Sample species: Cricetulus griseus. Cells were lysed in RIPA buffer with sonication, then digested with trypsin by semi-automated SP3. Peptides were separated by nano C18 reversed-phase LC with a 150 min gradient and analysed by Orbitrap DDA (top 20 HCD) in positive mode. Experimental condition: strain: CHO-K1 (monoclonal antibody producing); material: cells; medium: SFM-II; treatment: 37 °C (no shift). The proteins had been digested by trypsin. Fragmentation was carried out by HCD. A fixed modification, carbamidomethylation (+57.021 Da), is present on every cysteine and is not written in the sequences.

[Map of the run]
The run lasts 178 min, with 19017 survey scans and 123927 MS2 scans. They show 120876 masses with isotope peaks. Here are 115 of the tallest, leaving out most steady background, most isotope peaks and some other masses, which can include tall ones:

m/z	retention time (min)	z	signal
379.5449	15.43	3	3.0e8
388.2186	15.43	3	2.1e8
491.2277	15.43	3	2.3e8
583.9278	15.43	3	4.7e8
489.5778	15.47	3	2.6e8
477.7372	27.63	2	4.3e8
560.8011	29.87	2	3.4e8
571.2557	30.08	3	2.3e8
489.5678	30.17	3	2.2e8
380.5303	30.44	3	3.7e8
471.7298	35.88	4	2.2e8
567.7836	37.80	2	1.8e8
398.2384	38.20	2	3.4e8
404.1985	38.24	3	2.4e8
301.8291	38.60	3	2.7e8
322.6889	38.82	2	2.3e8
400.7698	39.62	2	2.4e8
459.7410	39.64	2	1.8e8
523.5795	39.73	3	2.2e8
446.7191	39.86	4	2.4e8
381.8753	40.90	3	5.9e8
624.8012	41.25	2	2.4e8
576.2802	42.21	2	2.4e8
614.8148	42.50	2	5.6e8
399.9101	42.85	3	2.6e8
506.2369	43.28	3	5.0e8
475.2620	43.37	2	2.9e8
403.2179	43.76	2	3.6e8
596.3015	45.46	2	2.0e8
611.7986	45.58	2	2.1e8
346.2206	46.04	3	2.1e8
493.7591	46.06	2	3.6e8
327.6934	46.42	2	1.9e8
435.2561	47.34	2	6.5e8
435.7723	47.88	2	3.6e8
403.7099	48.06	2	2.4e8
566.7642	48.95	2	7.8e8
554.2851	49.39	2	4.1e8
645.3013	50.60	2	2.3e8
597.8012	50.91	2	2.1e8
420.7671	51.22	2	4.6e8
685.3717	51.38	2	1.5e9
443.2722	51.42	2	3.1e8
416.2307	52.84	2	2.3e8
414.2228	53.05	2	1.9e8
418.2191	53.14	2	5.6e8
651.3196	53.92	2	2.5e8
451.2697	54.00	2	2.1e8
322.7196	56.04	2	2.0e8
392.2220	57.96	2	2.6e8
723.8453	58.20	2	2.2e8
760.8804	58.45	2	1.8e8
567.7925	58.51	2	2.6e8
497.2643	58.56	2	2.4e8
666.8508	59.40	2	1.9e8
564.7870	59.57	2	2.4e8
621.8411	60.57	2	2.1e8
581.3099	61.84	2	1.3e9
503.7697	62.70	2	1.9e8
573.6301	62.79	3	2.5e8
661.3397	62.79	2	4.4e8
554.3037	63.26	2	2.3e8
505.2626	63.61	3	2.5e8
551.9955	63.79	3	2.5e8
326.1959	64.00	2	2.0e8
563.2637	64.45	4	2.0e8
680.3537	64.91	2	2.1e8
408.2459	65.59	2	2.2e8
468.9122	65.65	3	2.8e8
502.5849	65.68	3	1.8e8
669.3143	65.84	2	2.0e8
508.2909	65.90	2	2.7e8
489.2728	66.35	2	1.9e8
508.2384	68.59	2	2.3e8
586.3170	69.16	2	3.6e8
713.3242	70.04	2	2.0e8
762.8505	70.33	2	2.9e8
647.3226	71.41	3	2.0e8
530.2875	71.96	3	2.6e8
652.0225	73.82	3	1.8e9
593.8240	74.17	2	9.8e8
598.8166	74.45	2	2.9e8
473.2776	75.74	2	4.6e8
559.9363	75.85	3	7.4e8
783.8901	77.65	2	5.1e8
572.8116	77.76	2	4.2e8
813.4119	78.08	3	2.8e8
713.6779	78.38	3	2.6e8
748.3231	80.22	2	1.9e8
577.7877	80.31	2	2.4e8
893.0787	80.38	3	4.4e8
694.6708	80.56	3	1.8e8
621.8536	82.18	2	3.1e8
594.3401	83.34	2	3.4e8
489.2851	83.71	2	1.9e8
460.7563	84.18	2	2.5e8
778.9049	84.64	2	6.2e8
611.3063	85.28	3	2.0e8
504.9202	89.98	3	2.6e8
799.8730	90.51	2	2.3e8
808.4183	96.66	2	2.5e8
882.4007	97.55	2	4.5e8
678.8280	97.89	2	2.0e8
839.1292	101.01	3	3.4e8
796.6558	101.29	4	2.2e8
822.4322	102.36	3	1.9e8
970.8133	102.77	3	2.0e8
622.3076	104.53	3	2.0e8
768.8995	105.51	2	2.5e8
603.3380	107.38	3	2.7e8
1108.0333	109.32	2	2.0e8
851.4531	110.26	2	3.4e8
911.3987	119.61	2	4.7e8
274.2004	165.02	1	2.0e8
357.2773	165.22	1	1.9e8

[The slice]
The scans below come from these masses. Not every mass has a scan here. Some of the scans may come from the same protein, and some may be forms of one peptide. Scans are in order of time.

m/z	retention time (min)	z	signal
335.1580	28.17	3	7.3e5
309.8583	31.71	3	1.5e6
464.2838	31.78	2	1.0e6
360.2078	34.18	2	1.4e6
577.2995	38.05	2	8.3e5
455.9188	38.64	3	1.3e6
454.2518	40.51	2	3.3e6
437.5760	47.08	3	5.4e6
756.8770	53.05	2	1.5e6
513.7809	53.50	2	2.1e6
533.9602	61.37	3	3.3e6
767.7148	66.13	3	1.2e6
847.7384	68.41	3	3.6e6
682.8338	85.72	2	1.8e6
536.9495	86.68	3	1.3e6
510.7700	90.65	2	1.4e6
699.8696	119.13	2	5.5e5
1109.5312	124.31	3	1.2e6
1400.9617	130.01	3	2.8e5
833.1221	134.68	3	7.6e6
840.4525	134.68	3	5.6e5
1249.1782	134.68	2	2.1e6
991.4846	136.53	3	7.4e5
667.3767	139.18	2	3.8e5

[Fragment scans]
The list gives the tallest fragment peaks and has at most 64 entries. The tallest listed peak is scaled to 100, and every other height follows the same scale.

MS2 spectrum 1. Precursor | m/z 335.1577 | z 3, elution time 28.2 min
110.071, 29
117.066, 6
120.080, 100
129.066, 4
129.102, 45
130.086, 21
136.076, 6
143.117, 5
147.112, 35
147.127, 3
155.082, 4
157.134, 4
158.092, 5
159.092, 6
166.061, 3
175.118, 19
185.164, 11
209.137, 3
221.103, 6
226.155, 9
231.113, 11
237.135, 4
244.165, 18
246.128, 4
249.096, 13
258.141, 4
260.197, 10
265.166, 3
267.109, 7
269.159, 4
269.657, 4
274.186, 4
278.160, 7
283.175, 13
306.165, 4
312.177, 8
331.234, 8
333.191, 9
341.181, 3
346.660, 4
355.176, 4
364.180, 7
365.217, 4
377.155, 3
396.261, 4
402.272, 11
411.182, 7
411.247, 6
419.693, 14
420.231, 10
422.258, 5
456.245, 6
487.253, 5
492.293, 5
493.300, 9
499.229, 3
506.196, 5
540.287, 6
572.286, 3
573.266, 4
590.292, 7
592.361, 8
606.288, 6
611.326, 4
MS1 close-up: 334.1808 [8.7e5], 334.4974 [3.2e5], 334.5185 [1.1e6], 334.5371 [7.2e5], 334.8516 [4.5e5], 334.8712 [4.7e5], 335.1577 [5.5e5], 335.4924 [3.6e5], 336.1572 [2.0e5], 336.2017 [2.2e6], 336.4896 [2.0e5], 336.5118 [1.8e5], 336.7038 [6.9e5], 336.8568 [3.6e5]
Labelled peaks: 147.112: y1+, 333.191: y2+, 590.292: y4+, 364.180: y5++, 129.102: y1-H2O+, 130.086: y1-NH3+, 572.286: y4-H2O+, 573.266: y4-NH3+, 355.176: y5-H2O++, 419.693: y6-H2O++, 110.071: immonium H, 120.080: immonium F, 159.092: immonium W
Candidates:
1. FEHQEWK (confidence 99%)
Protein: Signal recognition particle subunit SRP68 (Srp68, A0A9J7GBS4)

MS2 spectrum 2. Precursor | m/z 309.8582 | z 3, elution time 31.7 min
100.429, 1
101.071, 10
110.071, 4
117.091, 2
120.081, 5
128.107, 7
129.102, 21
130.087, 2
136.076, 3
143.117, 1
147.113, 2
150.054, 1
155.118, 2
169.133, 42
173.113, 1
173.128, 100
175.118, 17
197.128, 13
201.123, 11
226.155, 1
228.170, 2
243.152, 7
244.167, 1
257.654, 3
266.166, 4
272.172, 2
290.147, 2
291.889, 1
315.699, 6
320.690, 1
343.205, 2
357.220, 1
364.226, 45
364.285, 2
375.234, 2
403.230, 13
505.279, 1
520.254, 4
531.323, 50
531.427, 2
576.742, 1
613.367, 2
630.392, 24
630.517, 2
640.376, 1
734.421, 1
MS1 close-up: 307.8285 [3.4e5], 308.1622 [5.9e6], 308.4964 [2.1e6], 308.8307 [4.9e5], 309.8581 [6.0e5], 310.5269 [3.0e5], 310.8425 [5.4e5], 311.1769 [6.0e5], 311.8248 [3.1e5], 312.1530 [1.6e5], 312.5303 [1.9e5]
Labelled peaks: 175.118: y1+, 290.147: y2+, 403.230: y3+, 531.323: y4+, 266.166: y4++, 630.392: y5+, 315.699: y5++, 364.226: y6++, 243.152: y6+++, 201.123: b2+, 257.654: y4-NH3++, 613.367: y5-NH3+, 173.128: a2+, 169.133: internal VP-CO, 197.128: internal VP, 228.170: internal VK
Candidates:
1. TVPVKIDR (confidence 99%)
Protein: Signal recognition particle subunit SRP68 (Srp68, A0A9J7GBS4)

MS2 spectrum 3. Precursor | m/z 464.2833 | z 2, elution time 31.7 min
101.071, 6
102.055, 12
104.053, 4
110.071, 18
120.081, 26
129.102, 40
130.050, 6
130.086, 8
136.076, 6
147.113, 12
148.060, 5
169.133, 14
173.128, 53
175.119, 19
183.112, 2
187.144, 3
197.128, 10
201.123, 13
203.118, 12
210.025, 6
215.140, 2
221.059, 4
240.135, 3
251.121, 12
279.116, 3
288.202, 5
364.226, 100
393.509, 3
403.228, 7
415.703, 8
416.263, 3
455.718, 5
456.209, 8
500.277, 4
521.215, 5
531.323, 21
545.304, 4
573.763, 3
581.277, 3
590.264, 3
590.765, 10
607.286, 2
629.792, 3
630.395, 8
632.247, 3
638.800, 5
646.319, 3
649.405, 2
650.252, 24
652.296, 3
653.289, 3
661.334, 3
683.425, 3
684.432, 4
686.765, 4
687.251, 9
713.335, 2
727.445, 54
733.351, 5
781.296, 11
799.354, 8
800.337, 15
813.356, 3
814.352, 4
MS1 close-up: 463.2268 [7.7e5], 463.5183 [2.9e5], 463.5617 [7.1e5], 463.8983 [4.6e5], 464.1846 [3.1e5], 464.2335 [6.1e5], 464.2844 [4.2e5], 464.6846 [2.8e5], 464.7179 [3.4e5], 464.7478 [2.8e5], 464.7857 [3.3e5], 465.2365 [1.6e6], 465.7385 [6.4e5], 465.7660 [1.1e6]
The same neutral mass as scan 2, at another charge and at about the same time. Shared peaks include that scan's b2+, y1+, y3+, y4+, y5+ and y6++.
Labelled peaks: 175.119: y1+, 403.228: y3+, 531.323: y4+, 630.395: y5+, 727.445: y6+, 364.226: y6++, 201.123: b2+, 183.112: b2-H2O+, 173.128: a2+, 169.133: internal VP-CO, 197.128: internal VP
Candidates:
1. TVPVKIDR (confidence 99%)
Protein: Signal recognition particle subunit SRP68 (Srp68, A0A9J7GBS4)

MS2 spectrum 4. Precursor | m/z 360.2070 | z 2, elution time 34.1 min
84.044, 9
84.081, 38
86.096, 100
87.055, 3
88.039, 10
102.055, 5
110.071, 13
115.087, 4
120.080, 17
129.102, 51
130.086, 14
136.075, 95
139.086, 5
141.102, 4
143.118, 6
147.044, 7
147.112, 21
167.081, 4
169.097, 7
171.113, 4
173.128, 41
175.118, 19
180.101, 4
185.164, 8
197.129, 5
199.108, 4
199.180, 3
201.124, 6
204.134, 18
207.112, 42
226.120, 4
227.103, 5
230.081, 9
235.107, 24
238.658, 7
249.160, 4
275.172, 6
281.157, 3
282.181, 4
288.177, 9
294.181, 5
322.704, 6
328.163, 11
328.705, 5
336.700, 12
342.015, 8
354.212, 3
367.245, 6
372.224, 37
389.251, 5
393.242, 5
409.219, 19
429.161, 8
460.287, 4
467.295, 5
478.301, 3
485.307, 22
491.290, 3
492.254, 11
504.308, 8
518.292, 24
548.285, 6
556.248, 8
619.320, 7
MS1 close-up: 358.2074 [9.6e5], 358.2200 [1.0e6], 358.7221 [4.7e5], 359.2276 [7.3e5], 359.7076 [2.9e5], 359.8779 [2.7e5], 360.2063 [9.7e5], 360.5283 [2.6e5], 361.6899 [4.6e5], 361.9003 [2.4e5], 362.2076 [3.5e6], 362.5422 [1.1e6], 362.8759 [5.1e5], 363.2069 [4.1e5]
Labelled peaks: 147.112: y1+, 204.134: y2+, 275.172: y3+, 372.224: y4+, 485.307: y5+, 235.107: b2+, 129.102: y1-H2O+, 130.086: y1-NH3+, 354.212: y4-H2O+, 207.112: a2+, 141.102: internal PA-CO, 169.097: internal PA, 226.120: internal PAG, 282.181: internal LPA, 84.081: immonium K-NH3, 86.096: immonium L/I, 136.075: immonium Y
Candidates:
1. AYLPAGK (confidence 99%)
Protein: Ubiquitin-like-conjugating enzyme ATG3 (Atg3, G3H088)

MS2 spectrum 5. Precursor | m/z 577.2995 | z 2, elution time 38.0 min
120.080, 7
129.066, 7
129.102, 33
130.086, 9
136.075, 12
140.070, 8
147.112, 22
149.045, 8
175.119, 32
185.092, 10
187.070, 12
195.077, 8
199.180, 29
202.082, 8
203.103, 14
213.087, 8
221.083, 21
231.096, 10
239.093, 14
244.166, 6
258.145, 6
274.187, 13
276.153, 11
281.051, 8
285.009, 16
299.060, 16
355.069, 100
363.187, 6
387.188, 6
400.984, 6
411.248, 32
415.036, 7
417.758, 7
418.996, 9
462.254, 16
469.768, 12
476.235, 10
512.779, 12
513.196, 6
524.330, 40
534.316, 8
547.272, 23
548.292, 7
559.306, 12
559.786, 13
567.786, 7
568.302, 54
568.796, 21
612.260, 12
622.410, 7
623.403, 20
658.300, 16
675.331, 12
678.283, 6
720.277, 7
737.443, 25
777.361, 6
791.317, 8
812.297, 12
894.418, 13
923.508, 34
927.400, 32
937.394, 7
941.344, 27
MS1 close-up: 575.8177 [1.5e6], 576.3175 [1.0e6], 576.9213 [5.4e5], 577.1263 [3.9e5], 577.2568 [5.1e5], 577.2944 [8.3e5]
Labelled peaks: 175.119: y1+, 274.187: y2+, 411.248: y3+, 524.330: y4+, 623.403: y5+, 737.443: y6+, 923.508: y8+, 462.254: y8++, 512.779: y9++, 231.096: b2+, 213.087: b2-H2O+, 513.196: b5-H2O+, 612.260: b6-H2O+, 203.103: a2+, 568.302: precursor-H2O++, 568.796: precursor-NH3++
Candidates:
1. ETGENVLHVR (confidence 99%)
Protein: Bifunctional UDP-N-acetylglucosamine 2-epimerase/N-acetylmannosamine kinase (GNE, Q7TQ49)

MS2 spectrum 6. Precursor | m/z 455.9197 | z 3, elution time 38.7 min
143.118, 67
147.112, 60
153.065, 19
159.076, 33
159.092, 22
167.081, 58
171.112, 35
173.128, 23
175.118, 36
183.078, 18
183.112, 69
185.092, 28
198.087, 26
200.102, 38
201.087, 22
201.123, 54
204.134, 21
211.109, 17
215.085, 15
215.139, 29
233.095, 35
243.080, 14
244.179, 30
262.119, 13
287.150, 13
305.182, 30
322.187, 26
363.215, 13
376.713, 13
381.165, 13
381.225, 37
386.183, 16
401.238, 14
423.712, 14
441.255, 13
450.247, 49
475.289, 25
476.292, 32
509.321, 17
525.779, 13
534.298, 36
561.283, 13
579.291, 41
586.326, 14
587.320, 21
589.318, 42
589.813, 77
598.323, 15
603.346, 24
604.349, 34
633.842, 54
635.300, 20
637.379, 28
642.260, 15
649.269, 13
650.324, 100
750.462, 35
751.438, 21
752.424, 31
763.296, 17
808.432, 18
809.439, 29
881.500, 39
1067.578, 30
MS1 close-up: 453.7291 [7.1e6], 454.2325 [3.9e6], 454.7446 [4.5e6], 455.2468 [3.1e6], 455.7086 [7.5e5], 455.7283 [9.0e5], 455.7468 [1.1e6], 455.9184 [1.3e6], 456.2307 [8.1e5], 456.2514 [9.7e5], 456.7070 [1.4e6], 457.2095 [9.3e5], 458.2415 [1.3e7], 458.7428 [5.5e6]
Labelled peaks: 147.112: y1+, 381.225: y3+, 509.321: y4+, 637.379: y5+, 750.462: y6+, 881.500: y7+, 441.255: y7++, 1067.578: y8+, 534.298: y8++, 598.323: y9++, 633.842: y10++, 171.112: b2+, 363.215: y3-H2O+, 525.779: y8-NH3++, 589.813: y9-NH3++, 143.118: a2+, 450.247: precursor-NH3+++, 386.183: internal AQW, 159.092: immonium W
Candidates:
1. VAQWMIQKPHK (confidence 99%)
Protein: Adenosine kinase (ADK, P55262)

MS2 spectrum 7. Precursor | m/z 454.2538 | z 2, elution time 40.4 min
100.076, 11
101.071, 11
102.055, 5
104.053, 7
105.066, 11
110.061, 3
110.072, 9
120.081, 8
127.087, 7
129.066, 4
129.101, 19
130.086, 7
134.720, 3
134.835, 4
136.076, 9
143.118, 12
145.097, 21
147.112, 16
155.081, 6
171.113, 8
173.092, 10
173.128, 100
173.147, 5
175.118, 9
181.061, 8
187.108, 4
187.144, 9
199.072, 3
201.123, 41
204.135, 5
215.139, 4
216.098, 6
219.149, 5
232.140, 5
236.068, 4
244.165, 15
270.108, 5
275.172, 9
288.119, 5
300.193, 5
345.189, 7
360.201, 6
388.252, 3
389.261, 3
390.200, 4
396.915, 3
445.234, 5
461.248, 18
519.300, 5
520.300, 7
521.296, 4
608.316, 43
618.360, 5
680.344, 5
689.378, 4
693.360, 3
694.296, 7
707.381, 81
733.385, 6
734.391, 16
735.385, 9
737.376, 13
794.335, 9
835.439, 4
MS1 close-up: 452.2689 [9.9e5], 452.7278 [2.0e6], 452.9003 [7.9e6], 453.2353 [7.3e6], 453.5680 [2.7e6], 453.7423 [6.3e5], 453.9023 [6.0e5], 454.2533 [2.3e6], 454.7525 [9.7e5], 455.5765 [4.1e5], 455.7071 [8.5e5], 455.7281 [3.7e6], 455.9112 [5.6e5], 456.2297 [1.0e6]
Labelled peaks: 175.118: y1+, 232.140: y2+, 360.201: y3+, 461.248: y4+, 608.316: y5+, 707.381: y6+, 201.123: b2+, 300.193: b3+, 733.385: b7+, 689.378: y6-H2O+, 345.189: y6-H2O++, 173.128: a2+, 101.071: immonium Q, 120.081: immonium F
Candidates:
1. TVVFTQGR (confidence 99%)
Protein: Adenosine kinase (ADK, P55262)
Likely interfering peptide: ATDVMIAGK [z=2] - 147.112: y1+, 173.092: b2+, 204.135: y2+, 275.172: y3+, 288.119: b3+, 388.252: y4+, 618.360: y6+

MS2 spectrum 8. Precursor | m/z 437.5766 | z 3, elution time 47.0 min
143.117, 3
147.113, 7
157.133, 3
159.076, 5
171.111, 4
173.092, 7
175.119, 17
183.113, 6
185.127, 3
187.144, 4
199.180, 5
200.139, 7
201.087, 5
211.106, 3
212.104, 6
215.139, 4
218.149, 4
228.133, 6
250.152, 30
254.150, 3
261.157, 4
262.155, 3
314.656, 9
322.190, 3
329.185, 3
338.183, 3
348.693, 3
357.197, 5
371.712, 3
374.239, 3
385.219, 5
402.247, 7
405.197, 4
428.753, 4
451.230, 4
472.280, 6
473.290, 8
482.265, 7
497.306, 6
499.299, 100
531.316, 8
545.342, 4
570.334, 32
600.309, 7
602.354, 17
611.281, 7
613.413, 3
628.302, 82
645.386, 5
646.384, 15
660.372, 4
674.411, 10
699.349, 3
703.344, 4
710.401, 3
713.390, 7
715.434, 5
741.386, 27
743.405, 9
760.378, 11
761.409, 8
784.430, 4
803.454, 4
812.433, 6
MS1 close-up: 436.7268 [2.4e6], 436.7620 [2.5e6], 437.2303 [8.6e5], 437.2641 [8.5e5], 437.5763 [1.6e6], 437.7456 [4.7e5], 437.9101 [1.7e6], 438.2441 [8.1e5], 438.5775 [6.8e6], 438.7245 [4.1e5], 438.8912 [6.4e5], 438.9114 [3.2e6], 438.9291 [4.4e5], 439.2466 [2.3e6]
Labelled peaks: 175.119: y1+, 402.247: y3+, 499.299: y4+, 250.152: y4++, 570.334: y5+, 628.302: b5+, 314.656: b5++, 741.386: b6+, 812.433: b7+, 385.219: y3-NH3+, 482.265: y4-NH3+, 611.281: b5-NH3+, 600.309: a5+, 713.390: a6+, 784.430: a7+, 157.133: internal IA-CO, 185.127: internal IA, 200.139: internal NI-CO, 212.104: internal PN, 228.133: internal NI
Candidates:
1. QRVDEIAPNIR (confidence 98%)
Protein: Signal recognition particle subunit SRP68 (Srp68, A0A9J7GBS4)

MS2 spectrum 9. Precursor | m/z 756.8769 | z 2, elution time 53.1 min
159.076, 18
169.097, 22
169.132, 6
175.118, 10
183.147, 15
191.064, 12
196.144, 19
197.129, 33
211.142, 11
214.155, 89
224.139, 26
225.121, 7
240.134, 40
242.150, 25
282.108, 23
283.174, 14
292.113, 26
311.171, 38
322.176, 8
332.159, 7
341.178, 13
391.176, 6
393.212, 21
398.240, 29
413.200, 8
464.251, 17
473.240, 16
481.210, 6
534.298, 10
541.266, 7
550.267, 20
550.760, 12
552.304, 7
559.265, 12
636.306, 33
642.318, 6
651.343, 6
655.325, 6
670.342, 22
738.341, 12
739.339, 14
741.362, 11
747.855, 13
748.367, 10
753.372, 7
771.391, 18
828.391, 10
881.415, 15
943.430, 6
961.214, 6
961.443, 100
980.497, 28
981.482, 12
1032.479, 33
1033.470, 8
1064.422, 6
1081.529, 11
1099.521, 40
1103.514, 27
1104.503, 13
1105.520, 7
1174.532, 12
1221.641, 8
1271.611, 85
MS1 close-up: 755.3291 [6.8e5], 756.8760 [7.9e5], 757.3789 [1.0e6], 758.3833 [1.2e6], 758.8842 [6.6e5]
Labelled peaks: 191.064: y2+, 292.113: y3+, 391.176: y4+, 961.443: y9+, 1032.479: y10+, 1103.514: y11+, 1271.611: y13+, 636.306: y13++, 242.150: b2+, 552.304: b6+, 1221.641: b12+, 943.430: y9-H2O+, 224.139: b2-H2O+, 225.121: b2-NH3+, 322.176: b3-NH3+, 393.212: b4-NH3+, 464.251: b5-NH3+, 534.298: b6-H2O+, 214.155: a2+, 748.367: precursor-NH3++, 159.076: internal TG, 169.097: internal PA, 183.147: internal LP-CO, 211.142: internal LP, 240.134: internal PAA, 311.171: internal PAAA, 341.178: internal PDK, 670.342: internal PDKTEV
Candidates:
1. QLPAAAPDKTEVTGD (confidence 99%)
Protein: cAMP-regulated phosphoprotein 19 (Arpp19, A0A8C2MDU9)

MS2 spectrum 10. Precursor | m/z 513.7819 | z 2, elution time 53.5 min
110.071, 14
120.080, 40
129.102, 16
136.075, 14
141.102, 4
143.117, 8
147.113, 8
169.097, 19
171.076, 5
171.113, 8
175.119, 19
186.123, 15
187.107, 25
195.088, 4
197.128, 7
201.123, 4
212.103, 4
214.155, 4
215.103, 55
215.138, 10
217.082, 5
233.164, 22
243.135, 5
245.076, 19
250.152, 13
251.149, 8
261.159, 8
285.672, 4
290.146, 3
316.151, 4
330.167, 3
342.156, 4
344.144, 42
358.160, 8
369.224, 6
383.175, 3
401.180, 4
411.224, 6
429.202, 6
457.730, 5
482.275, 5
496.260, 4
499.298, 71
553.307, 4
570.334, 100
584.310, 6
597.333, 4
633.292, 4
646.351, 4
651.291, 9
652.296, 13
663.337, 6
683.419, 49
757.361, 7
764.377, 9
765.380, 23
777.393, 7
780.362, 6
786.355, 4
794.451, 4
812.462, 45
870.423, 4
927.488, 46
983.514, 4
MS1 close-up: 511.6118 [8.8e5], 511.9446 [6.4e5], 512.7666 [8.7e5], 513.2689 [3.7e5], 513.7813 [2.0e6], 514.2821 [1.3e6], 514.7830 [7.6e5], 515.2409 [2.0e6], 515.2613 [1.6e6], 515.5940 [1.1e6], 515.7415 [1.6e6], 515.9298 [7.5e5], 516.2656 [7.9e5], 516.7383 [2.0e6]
Against scan 8, this peptide measures about 284.16 Da lighter. Recurring here: scan 8's y1+, y4+, y4++ and y5+. Moved by the same mass: scan 8's b5+ to 344.144 (b3+ here).
Labelled peaks: 175.119: y1+, 499.298: y4+, 250.152: y4++, 570.334: y5+, 285.672: y5++, 683.419: y6+, 812.462: y7+, 927.488: y8+, 215.103: b2+, 344.144: b3+, 482.275: y4-NH3+, 553.307: y5-NH3+, 794.451: y7-H2O+, 187.107: a2+, 316.151: a3+, 141.102: internal AP-CO, 169.097: internal AP, 212.103: internal PN, 215.138: internal EI-CO, 217.082: internal DE-CO, 243.135: internal EI, 245.076: internal DE, 358.160: internal DEI, 411.224: internal EIAP
Candidates:
1. VDEIAPNIR (confidence 99%)
Protein: Signal recognition particle subunit SRP68 (Srp68, A0A9J7GBS4)

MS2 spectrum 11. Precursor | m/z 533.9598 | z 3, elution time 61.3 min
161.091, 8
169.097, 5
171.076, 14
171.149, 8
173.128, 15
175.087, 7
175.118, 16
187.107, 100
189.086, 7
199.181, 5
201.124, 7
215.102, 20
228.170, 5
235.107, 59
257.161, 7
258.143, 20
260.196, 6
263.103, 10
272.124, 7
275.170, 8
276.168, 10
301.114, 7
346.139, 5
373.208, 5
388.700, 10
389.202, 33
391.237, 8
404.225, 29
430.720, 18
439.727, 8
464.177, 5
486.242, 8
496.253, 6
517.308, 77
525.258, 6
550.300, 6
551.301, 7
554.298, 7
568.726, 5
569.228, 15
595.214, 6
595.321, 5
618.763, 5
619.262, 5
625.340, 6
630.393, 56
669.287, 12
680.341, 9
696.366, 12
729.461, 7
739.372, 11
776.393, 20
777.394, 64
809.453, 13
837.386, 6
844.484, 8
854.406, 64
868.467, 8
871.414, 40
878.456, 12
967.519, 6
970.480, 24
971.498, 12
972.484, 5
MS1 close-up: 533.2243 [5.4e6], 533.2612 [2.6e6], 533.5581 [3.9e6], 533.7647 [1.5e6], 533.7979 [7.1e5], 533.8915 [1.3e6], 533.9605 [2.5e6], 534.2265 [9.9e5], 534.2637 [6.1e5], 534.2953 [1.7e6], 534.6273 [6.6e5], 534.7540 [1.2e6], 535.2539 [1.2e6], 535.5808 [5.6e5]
Labelled peaks: 175.118: y1+, 276.168: y2+, 404.225: y3+, 517.308: y4+, 630.393: y5+, 729.461: y6+, 844.484: y7+, 228.170: b2+, 871.414: b9+, 970.480: b10+, 301.114: internal DAGG
Candidates:
1. VKVDAGGEDVILQTR (confidence 99%)
Protein: Ubiquitin-like-conjugating enzyme ATG3 (Atg3, G3H088)
Likely interfering peptide: DVDNAYMIK [z=2] - 215.102: b2+, 260.196: y2+, 391.237: y3+, 554.298: y4+, 625.340: y5+, 854.406: y7+

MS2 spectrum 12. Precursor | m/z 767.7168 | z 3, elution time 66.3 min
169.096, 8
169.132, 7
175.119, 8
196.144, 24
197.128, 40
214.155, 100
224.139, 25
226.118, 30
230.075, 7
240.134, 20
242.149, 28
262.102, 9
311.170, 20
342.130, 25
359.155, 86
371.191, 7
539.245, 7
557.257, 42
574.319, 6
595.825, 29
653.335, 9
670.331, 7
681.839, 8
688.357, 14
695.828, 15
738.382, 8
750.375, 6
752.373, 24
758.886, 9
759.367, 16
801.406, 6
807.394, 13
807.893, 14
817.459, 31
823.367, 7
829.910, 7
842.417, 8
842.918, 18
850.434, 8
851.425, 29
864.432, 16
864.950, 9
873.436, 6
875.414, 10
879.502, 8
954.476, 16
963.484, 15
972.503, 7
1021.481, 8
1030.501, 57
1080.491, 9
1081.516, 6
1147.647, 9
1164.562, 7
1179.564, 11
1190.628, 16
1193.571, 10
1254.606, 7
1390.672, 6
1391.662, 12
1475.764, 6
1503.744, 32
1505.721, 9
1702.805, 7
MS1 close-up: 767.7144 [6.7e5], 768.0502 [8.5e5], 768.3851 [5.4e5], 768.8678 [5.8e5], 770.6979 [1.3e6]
Relative to scan 9, this peptide measures about 788.39 Da heavier. Shared peaks include that scan's b2+. Shifted by that mass, divided by the ion's charge: that scan's y3+ to 1080.491 (y10+ here), y4+ to 1179.564 (y11+ here), y13++ to 1030.501 (y20++ here).
Labelled peaks: 262.102: y2+, 359.155: y3+, 557.257: y5+, 670.331: y6+, 807.394: y7+, 1080.491: y10+, 1179.564: y11+, 875.414: y16++, 1030.501: y20++, 242.149: b2+, 342.130: y3-NH3+, 539.245: y5-H2O+, 1391.662: y13-H2O+, 1021.481: y20-H2O++, 224.139: b2-H2O+, 653.335: b13-NH3++, 681.839: b14-NH3++, 807.893: b16-NH3++, 864.432: b17-NH3++, 963.484: b19-NH3++, 214.155: a2+, 169.096: internal PA, 226.118: internal PQ, 240.134: internal PAA, 311.170: internal PAAA
Candidates:
1. QLPAAAPDKTEVTGDHIPTPQD (confidence 90%)
Protein: cAMP-regulated phosphoprotein 19 (Arpp19, A0A8C2MDU9)

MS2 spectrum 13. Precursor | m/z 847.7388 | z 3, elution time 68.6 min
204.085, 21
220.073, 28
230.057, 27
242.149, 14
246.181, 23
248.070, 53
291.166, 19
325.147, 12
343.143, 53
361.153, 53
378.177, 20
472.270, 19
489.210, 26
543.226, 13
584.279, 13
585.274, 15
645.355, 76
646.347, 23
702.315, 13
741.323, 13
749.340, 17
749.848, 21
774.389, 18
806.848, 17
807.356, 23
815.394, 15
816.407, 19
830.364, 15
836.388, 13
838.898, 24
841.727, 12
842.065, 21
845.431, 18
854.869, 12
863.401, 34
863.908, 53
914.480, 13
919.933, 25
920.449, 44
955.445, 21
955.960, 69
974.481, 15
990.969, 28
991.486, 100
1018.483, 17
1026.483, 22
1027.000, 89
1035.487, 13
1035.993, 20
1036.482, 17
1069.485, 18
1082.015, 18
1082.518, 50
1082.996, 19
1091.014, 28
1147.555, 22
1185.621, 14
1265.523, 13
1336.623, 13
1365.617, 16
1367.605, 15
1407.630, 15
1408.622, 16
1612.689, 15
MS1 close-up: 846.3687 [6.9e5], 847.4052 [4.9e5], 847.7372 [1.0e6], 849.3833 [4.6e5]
Labelled peaks: 246.181: y2+, 645.355: y6+, 774.389: y7+, 845.431: y8+, 974.481: y9+, 749.848: y14++, 807.356: y15++, 863.908: y16++, 920.449: y17++, 955.960: y18++, 991.486: y19++, 1027.000: y20++, 1091.014: y21++, 1147.555: y22++, 248.070: b2+, 361.153: b3+, 489.210: b4+, 702.315: b7+, 815.394: b8+, 741.323: y14-NH3++, 1018.483: y20-NH3++, 1082.015: y21-H2O++, 1082.518: y21-NH3++, 230.057: b2-H2O+, 343.143: b3-H2O+, 543.226: b5-NH3+, 1026.483: b10-NH3+, 220.073: a2+, 841.727: precursor-H2O+++, 842.065: precursor-NH3+++, 242.149: internal LQ
Candidates:
1. CSLQAAAILDANDSHQ[Deamidated]AEPSSQVK (confidence 80%)
2. CSLQAAAILDAN[Deamidated]DSHQAEPSSQVK (confidence 5%)
Too few site-determining ions to place the modification firmly.
Protein: Signal recognition particle subunit SRP68 (Srp68, A0A9J7GBS4)

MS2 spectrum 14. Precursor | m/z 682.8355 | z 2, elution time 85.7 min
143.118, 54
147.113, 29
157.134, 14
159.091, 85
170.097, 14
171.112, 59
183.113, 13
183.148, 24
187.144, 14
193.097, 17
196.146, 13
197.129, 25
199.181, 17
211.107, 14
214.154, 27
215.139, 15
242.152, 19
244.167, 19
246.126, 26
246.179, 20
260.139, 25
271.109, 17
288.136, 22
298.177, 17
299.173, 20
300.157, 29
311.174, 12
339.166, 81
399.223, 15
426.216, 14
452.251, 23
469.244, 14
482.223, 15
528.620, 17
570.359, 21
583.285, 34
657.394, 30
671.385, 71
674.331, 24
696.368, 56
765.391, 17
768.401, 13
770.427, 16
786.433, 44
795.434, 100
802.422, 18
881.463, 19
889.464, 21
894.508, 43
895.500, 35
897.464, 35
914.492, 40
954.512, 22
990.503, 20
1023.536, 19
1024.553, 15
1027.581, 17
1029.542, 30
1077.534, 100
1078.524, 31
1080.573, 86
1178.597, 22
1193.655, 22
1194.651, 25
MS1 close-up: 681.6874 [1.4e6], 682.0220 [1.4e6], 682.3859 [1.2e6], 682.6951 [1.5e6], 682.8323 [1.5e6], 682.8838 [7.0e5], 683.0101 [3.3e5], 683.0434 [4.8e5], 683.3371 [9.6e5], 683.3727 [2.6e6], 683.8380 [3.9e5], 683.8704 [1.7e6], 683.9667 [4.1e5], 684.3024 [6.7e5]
Labelled peaks: 147.113: y1+, 246.179: y2+, 671.385: y6+, 802.422: y7+, 889.464: y8+, 990.503: y9+, 1077.534: y10+, 1178.597: y11+, 288.136: b2+, 260.139: a2+, 674.331: precursor-NH3++, 159.091: immonium W
Candidates:
1. WTSTSMPWAAVK (confidence 99%)
Protein: Isoaspartyl peptidase/L-asparaginase (Asrgl1, A0A9J7JDP9)
Likely interfering peptide: AVLGEVVLYSGTR [z=2] - 171.112: b2+, 583.285: y5+, 696.368: y6+, 795.434: y7+, 1023.536: y9+, 1193.655: y11+

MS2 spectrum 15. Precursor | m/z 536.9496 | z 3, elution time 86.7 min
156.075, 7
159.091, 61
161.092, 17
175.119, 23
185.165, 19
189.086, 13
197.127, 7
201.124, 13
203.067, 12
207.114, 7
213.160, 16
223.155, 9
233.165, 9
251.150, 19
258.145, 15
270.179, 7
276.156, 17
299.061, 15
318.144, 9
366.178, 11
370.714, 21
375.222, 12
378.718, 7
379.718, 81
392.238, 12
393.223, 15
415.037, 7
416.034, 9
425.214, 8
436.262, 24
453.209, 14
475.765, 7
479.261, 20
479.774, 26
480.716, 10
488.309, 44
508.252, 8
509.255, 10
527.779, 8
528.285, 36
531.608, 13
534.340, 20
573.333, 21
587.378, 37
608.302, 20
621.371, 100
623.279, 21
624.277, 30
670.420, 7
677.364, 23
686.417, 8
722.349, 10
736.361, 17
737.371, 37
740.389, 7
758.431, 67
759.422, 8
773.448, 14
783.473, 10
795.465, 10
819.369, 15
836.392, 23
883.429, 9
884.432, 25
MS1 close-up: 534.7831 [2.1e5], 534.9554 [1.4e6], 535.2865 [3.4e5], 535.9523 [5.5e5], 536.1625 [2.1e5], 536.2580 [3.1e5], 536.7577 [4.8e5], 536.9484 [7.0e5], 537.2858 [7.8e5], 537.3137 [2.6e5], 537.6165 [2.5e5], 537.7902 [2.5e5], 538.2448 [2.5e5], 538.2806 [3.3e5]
Labelled peaks: 276.156: y2+, 375.222: y3+, 488.309: y4+, 587.378: y5+, 773.448: y6+, 251.150: b2+, 366.178: b3+, 479.261: b4+, 608.302: b5+, 722.349: b6+, 836.392: b7+, 258.145: y2-H2O+, 378.718: y6-NH3++, 819.369: b7-NH3+, 223.155: a2+, 159.091: immonium W
Candidates:
1. HLDLENNWVLVEK (confidence 99%)
Protein: Adenosine kinase (ADK, P55262)
Likely interfering peptide: TSFLDDAFR [z=2] - 175.119: y1+, 189.086: b2+, 393.223: y3+, 508.252: y4+, 623.279: y5+, 736.361: y6+, 883.429: y7+

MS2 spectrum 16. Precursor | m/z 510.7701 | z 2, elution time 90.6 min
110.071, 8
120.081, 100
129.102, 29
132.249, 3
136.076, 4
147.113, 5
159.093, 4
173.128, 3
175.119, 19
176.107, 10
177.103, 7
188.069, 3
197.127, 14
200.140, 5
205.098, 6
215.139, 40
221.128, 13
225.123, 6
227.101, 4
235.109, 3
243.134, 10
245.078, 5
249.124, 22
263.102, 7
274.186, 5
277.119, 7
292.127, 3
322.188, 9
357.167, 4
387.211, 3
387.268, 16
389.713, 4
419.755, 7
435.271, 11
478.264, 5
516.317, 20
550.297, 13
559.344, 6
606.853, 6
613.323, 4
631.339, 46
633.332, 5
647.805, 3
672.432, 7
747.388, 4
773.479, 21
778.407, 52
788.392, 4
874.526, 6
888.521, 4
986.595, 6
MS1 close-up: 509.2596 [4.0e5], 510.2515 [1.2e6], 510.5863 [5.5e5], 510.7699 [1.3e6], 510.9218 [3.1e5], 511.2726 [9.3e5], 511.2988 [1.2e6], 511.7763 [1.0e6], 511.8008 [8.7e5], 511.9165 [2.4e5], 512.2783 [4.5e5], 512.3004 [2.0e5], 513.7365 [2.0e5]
Labelled peaks: 175.119: y1+, 274.186: y2+, 387.268: y3+, 516.317: y4+, 631.339: y5+, 778.407: y6+, 389.713: y6++, 243.134: b2+, 613.323: y5-H2O+, 225.123: b2-H2O+, 215.139: a2+, 235.109: internal FD-CO, 245.078: internal DE, 263.102: internal FD, 120.081: immonium F
Candidates:
1. ELFDELVR (confidence 99%)
Protein: Adenosine kinase (ADK, P55262)
Likely interfering peptide: FTTLEGLLK [z=2] - 147.113: y1+, 249.124: b2+, 559.344: y5+, 672.432: y6+, 773.479: y7+, 874.526: y8+

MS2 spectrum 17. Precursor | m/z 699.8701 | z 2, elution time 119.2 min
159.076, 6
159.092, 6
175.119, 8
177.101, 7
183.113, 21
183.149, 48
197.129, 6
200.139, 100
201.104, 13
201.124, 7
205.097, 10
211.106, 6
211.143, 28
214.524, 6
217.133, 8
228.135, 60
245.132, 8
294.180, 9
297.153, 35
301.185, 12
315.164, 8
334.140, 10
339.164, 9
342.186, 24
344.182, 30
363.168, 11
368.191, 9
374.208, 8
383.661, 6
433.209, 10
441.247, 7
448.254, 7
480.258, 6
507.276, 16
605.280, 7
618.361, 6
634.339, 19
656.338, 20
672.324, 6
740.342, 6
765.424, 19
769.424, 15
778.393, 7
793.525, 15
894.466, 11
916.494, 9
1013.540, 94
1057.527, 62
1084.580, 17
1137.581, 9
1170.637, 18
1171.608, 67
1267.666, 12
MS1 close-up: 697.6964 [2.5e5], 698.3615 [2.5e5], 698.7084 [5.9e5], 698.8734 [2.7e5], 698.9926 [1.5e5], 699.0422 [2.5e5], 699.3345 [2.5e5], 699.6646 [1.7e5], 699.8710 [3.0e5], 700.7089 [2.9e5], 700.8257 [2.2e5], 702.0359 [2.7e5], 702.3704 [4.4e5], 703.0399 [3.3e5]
Labelled peaks: 294.180: y2+, 441.247: y3+, 656.338: y5+, 769.424: y6+, 916.494: y7+, 1013.540: y8+, 507.276: y8++, 1084.580: y9+, 1171.608: y10+, 228.135: b2+, 315.164: b3+, 1267.666: y11-NH3+, 634.339: y11-NH3++, 211.106: b2-NH3+, 297.153: b3-H2O+, 368.191: b4-H2O+, 200.139: a2+, 159.076: internal SA, 183.113: internal LS-H2O, 201.124: internal LS
Candidates:
1. NLSAPFISQFFK (confidence 99%)
Protein: Adenosine kinase (ADK, P55262)

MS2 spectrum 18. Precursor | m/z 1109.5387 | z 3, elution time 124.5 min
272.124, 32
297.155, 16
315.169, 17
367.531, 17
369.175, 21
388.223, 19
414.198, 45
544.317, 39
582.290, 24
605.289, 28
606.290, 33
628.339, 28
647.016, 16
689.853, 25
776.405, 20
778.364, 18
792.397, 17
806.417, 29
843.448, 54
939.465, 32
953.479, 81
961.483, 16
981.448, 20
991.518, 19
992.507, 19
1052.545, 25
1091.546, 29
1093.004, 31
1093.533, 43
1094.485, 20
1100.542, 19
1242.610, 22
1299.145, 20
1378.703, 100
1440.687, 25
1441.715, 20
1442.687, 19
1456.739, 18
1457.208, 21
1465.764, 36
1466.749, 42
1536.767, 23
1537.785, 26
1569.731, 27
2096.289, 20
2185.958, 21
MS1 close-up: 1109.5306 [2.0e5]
Labelled peaks: no ion series assigned
Candidates: unknown

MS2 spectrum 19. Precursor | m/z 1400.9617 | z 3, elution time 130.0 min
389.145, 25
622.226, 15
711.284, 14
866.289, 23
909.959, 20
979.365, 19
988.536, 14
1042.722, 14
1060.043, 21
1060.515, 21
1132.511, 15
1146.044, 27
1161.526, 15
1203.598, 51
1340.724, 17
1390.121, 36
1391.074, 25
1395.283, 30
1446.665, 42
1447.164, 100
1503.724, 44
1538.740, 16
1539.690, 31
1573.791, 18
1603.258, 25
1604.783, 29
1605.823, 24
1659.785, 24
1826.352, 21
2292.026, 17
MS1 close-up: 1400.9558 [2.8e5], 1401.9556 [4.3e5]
Labelled peaks: 1340.724: y13+, 909.959: y17++, 1060.043: y20++, 1146.044: y22++, 1390.121: y26++, 1446.665: y27++, 1538.740: y29++, 1603.258: y30++, 1659.785: y31++, 389.145: b3+, 622.226: b5-NH3+, 866.289: b7-NH3+, 979.365: b8-NH3+, 1395.283: precursor-NH3+++, 1447.164: y27++ M+1
Candidates:
1. QMEYSDELEAIIEEDDGDGGWVDTYHNTGITGLTEAVK (confidence 90%)
Protein: Ubiquitin-like-conjugating enzyme ATG3 (Atg3, G3H088)

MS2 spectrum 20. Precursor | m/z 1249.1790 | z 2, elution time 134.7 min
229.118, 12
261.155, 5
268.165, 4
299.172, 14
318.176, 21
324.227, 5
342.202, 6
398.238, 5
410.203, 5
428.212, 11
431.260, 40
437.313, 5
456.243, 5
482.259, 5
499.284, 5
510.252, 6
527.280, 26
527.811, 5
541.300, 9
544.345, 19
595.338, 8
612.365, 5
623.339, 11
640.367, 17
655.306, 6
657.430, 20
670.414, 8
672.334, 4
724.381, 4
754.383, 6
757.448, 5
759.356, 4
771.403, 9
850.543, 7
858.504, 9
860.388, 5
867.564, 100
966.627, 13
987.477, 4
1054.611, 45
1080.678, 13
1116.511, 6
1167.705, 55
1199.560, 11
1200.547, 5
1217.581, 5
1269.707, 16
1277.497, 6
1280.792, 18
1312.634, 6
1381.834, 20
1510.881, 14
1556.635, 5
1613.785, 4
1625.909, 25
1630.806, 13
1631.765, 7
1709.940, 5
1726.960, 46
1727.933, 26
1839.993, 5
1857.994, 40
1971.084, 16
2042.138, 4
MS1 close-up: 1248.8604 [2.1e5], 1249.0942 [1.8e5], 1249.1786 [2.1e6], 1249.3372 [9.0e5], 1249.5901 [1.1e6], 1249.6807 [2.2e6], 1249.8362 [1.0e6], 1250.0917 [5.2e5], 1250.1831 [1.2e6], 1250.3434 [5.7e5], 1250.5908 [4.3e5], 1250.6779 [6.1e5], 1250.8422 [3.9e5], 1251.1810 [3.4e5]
Labelled peaks: 261.155: y2+, 318.176: y3+, 431.260: y4+, 544.345: y5+, 657.430: y6+, 867.564: y8+, 966.627: y9+, 1080.678: y10+, 1167.705: y11+, 1280.792: y12+, 1381.834: y13+, 1510.881: y14+, 1625.909: y15+, 1726.960: y16+, 1857.994: y17+, 1971.084: y18+, 2042.138: y19+, 229.118: b2+, 342.202: b3+, 456.243: b4+, 527.280: b5+, 640.367: b6+, 771.403: b7+, 987.477: b9+, 1116.511: b10+, 1217.581: b11+, 1630.806: b15+, 850.543: y8-NH3+, 1709.940: y16-NH3+, 1839.993: y17-H2O+, 510.252: b5-NH3+, 623.339: b6-NH3+, 754.383: b7-NH3+, 1199.560: b11-H2O+, 1200.547: b11-NH3+, 1312.634: b12-H2O+, 1613.785: b15-NH3+, 499.284: a5+, 299.172: internal LNA, 324.227: internal PIL, 398.238: internal ILGN, 428.212: internal ELNA, 437.313: internal PILI
Candidates:
1. VELNALMTDETISNVPILILGNK (confidence 99%)
Protein: small monomeric GTPase (Sar1a, A0A8C2M9W6)

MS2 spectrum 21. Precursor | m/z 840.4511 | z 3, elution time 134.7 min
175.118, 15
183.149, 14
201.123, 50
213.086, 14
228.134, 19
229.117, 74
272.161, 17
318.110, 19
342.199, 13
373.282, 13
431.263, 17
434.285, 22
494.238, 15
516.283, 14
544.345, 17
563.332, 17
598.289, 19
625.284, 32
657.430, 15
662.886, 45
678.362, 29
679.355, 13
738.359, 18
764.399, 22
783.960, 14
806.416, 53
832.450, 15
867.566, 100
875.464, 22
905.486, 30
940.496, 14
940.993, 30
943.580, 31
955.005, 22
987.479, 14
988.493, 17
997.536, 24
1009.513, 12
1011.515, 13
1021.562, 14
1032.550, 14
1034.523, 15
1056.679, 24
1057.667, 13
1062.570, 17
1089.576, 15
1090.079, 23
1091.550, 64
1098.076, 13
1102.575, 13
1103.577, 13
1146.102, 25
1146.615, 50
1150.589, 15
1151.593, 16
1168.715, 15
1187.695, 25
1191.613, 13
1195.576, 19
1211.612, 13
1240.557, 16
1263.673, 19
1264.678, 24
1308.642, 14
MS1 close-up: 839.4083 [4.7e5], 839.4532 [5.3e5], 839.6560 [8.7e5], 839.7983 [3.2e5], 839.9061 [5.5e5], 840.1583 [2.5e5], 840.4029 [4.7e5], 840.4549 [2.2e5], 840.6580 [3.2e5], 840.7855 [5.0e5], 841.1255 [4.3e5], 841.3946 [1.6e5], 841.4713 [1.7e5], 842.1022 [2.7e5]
Labelled peaks: 431.263: y4+, 544.345: y5+, 657.430: y6+, 867.566: y8+, 434.285: y8++, 940.496: y17++, 1032.550: y19++, 1089.576: y20++, 1146.102: y21++, 229.117: b2+, 342.199: b3+, 987.479: b9+, 201.123: a2+, 940.993: y17++ M+1, 1090.079: y20++ M+1
Candidates:
1. VELNALMTDETISNVPILILGNK plus a sodium ion in place of a proton (+21.982 Da), site not determined (confidence 40%)
Protein: small monomeric GTPase (Sar1a, A0A8C2M9W6), if the peptide is right

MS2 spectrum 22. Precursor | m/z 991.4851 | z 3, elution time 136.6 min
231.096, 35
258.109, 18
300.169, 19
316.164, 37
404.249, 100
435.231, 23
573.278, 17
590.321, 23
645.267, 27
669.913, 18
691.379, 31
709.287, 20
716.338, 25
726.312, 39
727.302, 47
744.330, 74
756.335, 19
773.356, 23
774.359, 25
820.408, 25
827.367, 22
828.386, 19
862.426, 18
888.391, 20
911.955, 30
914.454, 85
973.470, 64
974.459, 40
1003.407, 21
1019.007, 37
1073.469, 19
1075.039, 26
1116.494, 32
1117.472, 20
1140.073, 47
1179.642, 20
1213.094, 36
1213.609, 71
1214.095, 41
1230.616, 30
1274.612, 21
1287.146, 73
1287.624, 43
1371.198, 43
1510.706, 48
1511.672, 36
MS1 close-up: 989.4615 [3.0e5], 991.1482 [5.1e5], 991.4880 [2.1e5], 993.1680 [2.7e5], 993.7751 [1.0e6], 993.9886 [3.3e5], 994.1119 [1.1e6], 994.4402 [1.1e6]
Labelled peaks: 773.356: y6+, 888.391: y7+, 1003.407: y8+, 1116.494: y9+, 1510.706: y13+, 1075.039: y19++, 1213.094: y21++, 231.096: b2+, 756.335: y6-NH3+, 1230.616: b11-H2O+, 862.426: b16-H2O++, 774.359: y6+ M+1
Candidates:
1. TEPAFFELDVVVLGSHLIDDYGNTYR at M+2 (confidence 85%)
Protein: Bifunctional UDP-N-acetylglucosamine 2-epimerase/N-acetylmannosamine kinase (GNE, Q7TQ49)

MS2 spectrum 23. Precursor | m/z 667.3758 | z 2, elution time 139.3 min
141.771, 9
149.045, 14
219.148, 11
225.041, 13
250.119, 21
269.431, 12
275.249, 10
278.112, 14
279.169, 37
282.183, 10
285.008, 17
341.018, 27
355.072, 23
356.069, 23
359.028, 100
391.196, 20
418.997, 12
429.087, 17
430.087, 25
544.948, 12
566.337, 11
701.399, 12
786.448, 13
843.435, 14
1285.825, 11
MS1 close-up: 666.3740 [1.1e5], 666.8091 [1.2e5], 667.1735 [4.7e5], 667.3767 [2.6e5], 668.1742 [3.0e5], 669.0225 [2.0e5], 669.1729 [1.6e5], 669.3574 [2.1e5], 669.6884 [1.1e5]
Labelled peaks: 279.169: y2+, 278.112: b2+, 391.196: b3+, 843.435: b8+, 250.119: a2+, 282.183: internal LPA
Candidates:
1. NYLPAINGIVFL (confidence 85%)
Protein: small monomeric GTPase (Sar1a, A0A8C2M9W6)

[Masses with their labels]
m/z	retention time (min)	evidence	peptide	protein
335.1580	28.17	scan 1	FEHQEWK	Srp68
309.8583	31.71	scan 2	TVPVKIDR	Srp68
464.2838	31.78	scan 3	TVPVKIDR	Srp68
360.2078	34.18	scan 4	AYLPAGK	Atg3
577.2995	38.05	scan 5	ETGENVLHVR	GNE
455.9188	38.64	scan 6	VAQWMIQKPHK	ADK
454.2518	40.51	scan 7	TVVFTQGR	ADK
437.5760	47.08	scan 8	QRVDEIAPNIR	Srp68
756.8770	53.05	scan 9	QLPAAAPDKTEVTGD	Arpp19
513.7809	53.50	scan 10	VDEIAPNIR	Srp68
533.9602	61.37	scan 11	VKVDAGGEDVILQTR	Atg3
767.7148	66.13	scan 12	QLPAAAPDKTEVTGDHIPTPQD	Arpp19
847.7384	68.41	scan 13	CSLQAAAILDANDSHQ[Deamidated]AEPSSQVK (site uncertain)	Srp68
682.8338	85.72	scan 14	WTSTSMPWAAVK	Asrgl1
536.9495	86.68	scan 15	HLDLENNWVLVEK	ADK
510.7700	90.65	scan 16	ELFDELVR	ADK
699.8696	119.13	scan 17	NLSAPFISQFFK	ADK
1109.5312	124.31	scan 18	unknown	-
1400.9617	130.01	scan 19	QMEYSDELEAIIEEDDGDGGWVDTYHNTGITGLTEAVK	Atg3
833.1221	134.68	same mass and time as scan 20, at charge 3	VELNALMTDETISNVPILILGNK	Sar1a
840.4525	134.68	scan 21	VELNALMTDETISNVPILILGNK with a sodium ion in place of a proton (+21.982 Da); the site is not settled (only a guess)	Sar1a, if the peptide is right
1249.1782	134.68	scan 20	VELNALMTDETISNVPILILGNK	Sar1a
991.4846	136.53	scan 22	TEPAFFELDVVVLGSHLIDDYGNTYR at M+2	GNE
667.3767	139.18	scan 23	NYLPAINGIVFL	Sar1a

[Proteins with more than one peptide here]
- Scans 1, 2, 3, 8, 10 and 13: 5 peptides of Signal recognition particle subunit SRP68 (Srp68, A0A9J7GBS4). These scans cover residues 198-204, 234-244, 301-308 and 524-547 of its 625 residues.
- Scans 4, 11 and 19: 3 peptides of Ubiquitin-like-conjugating enzyme ATG3 (Atg3, G3H088). These scans cover residues 65-71, 87-124 and 184-198 of its 314 residues.
- Scans 5 and 22: 2 peptides of Bifunctional UDP-N-acetylglucosamine 2-epimerase/N-acetylmannosamine kinase (GNE, Q7TQ49). These scans cover residues 34-59 and 326-335 of its 722 residues.
- Scans 6, 7, 15, 16 and 17: 5 peptides of Adenosine kinase (ADK, P55262). These scans cover residues 63-70, 88-98, 165-177, 212-223 and 277-284 of its 361 residues.
- Scans 9 and 12: 2 peptides of cAMP-regulated phosphoprotein 19 (Arpp19, A0A8C2MDU9). These scans cover residues 109-130 of its 145 residues.
- Scans 20 and 23: 2 peptides of small monomeric GTPase (Sar1a, A0A8C2M9W6). These scans cover residues 88-99 and 113-135 of its 198 residues. Scan 21 may belong here too.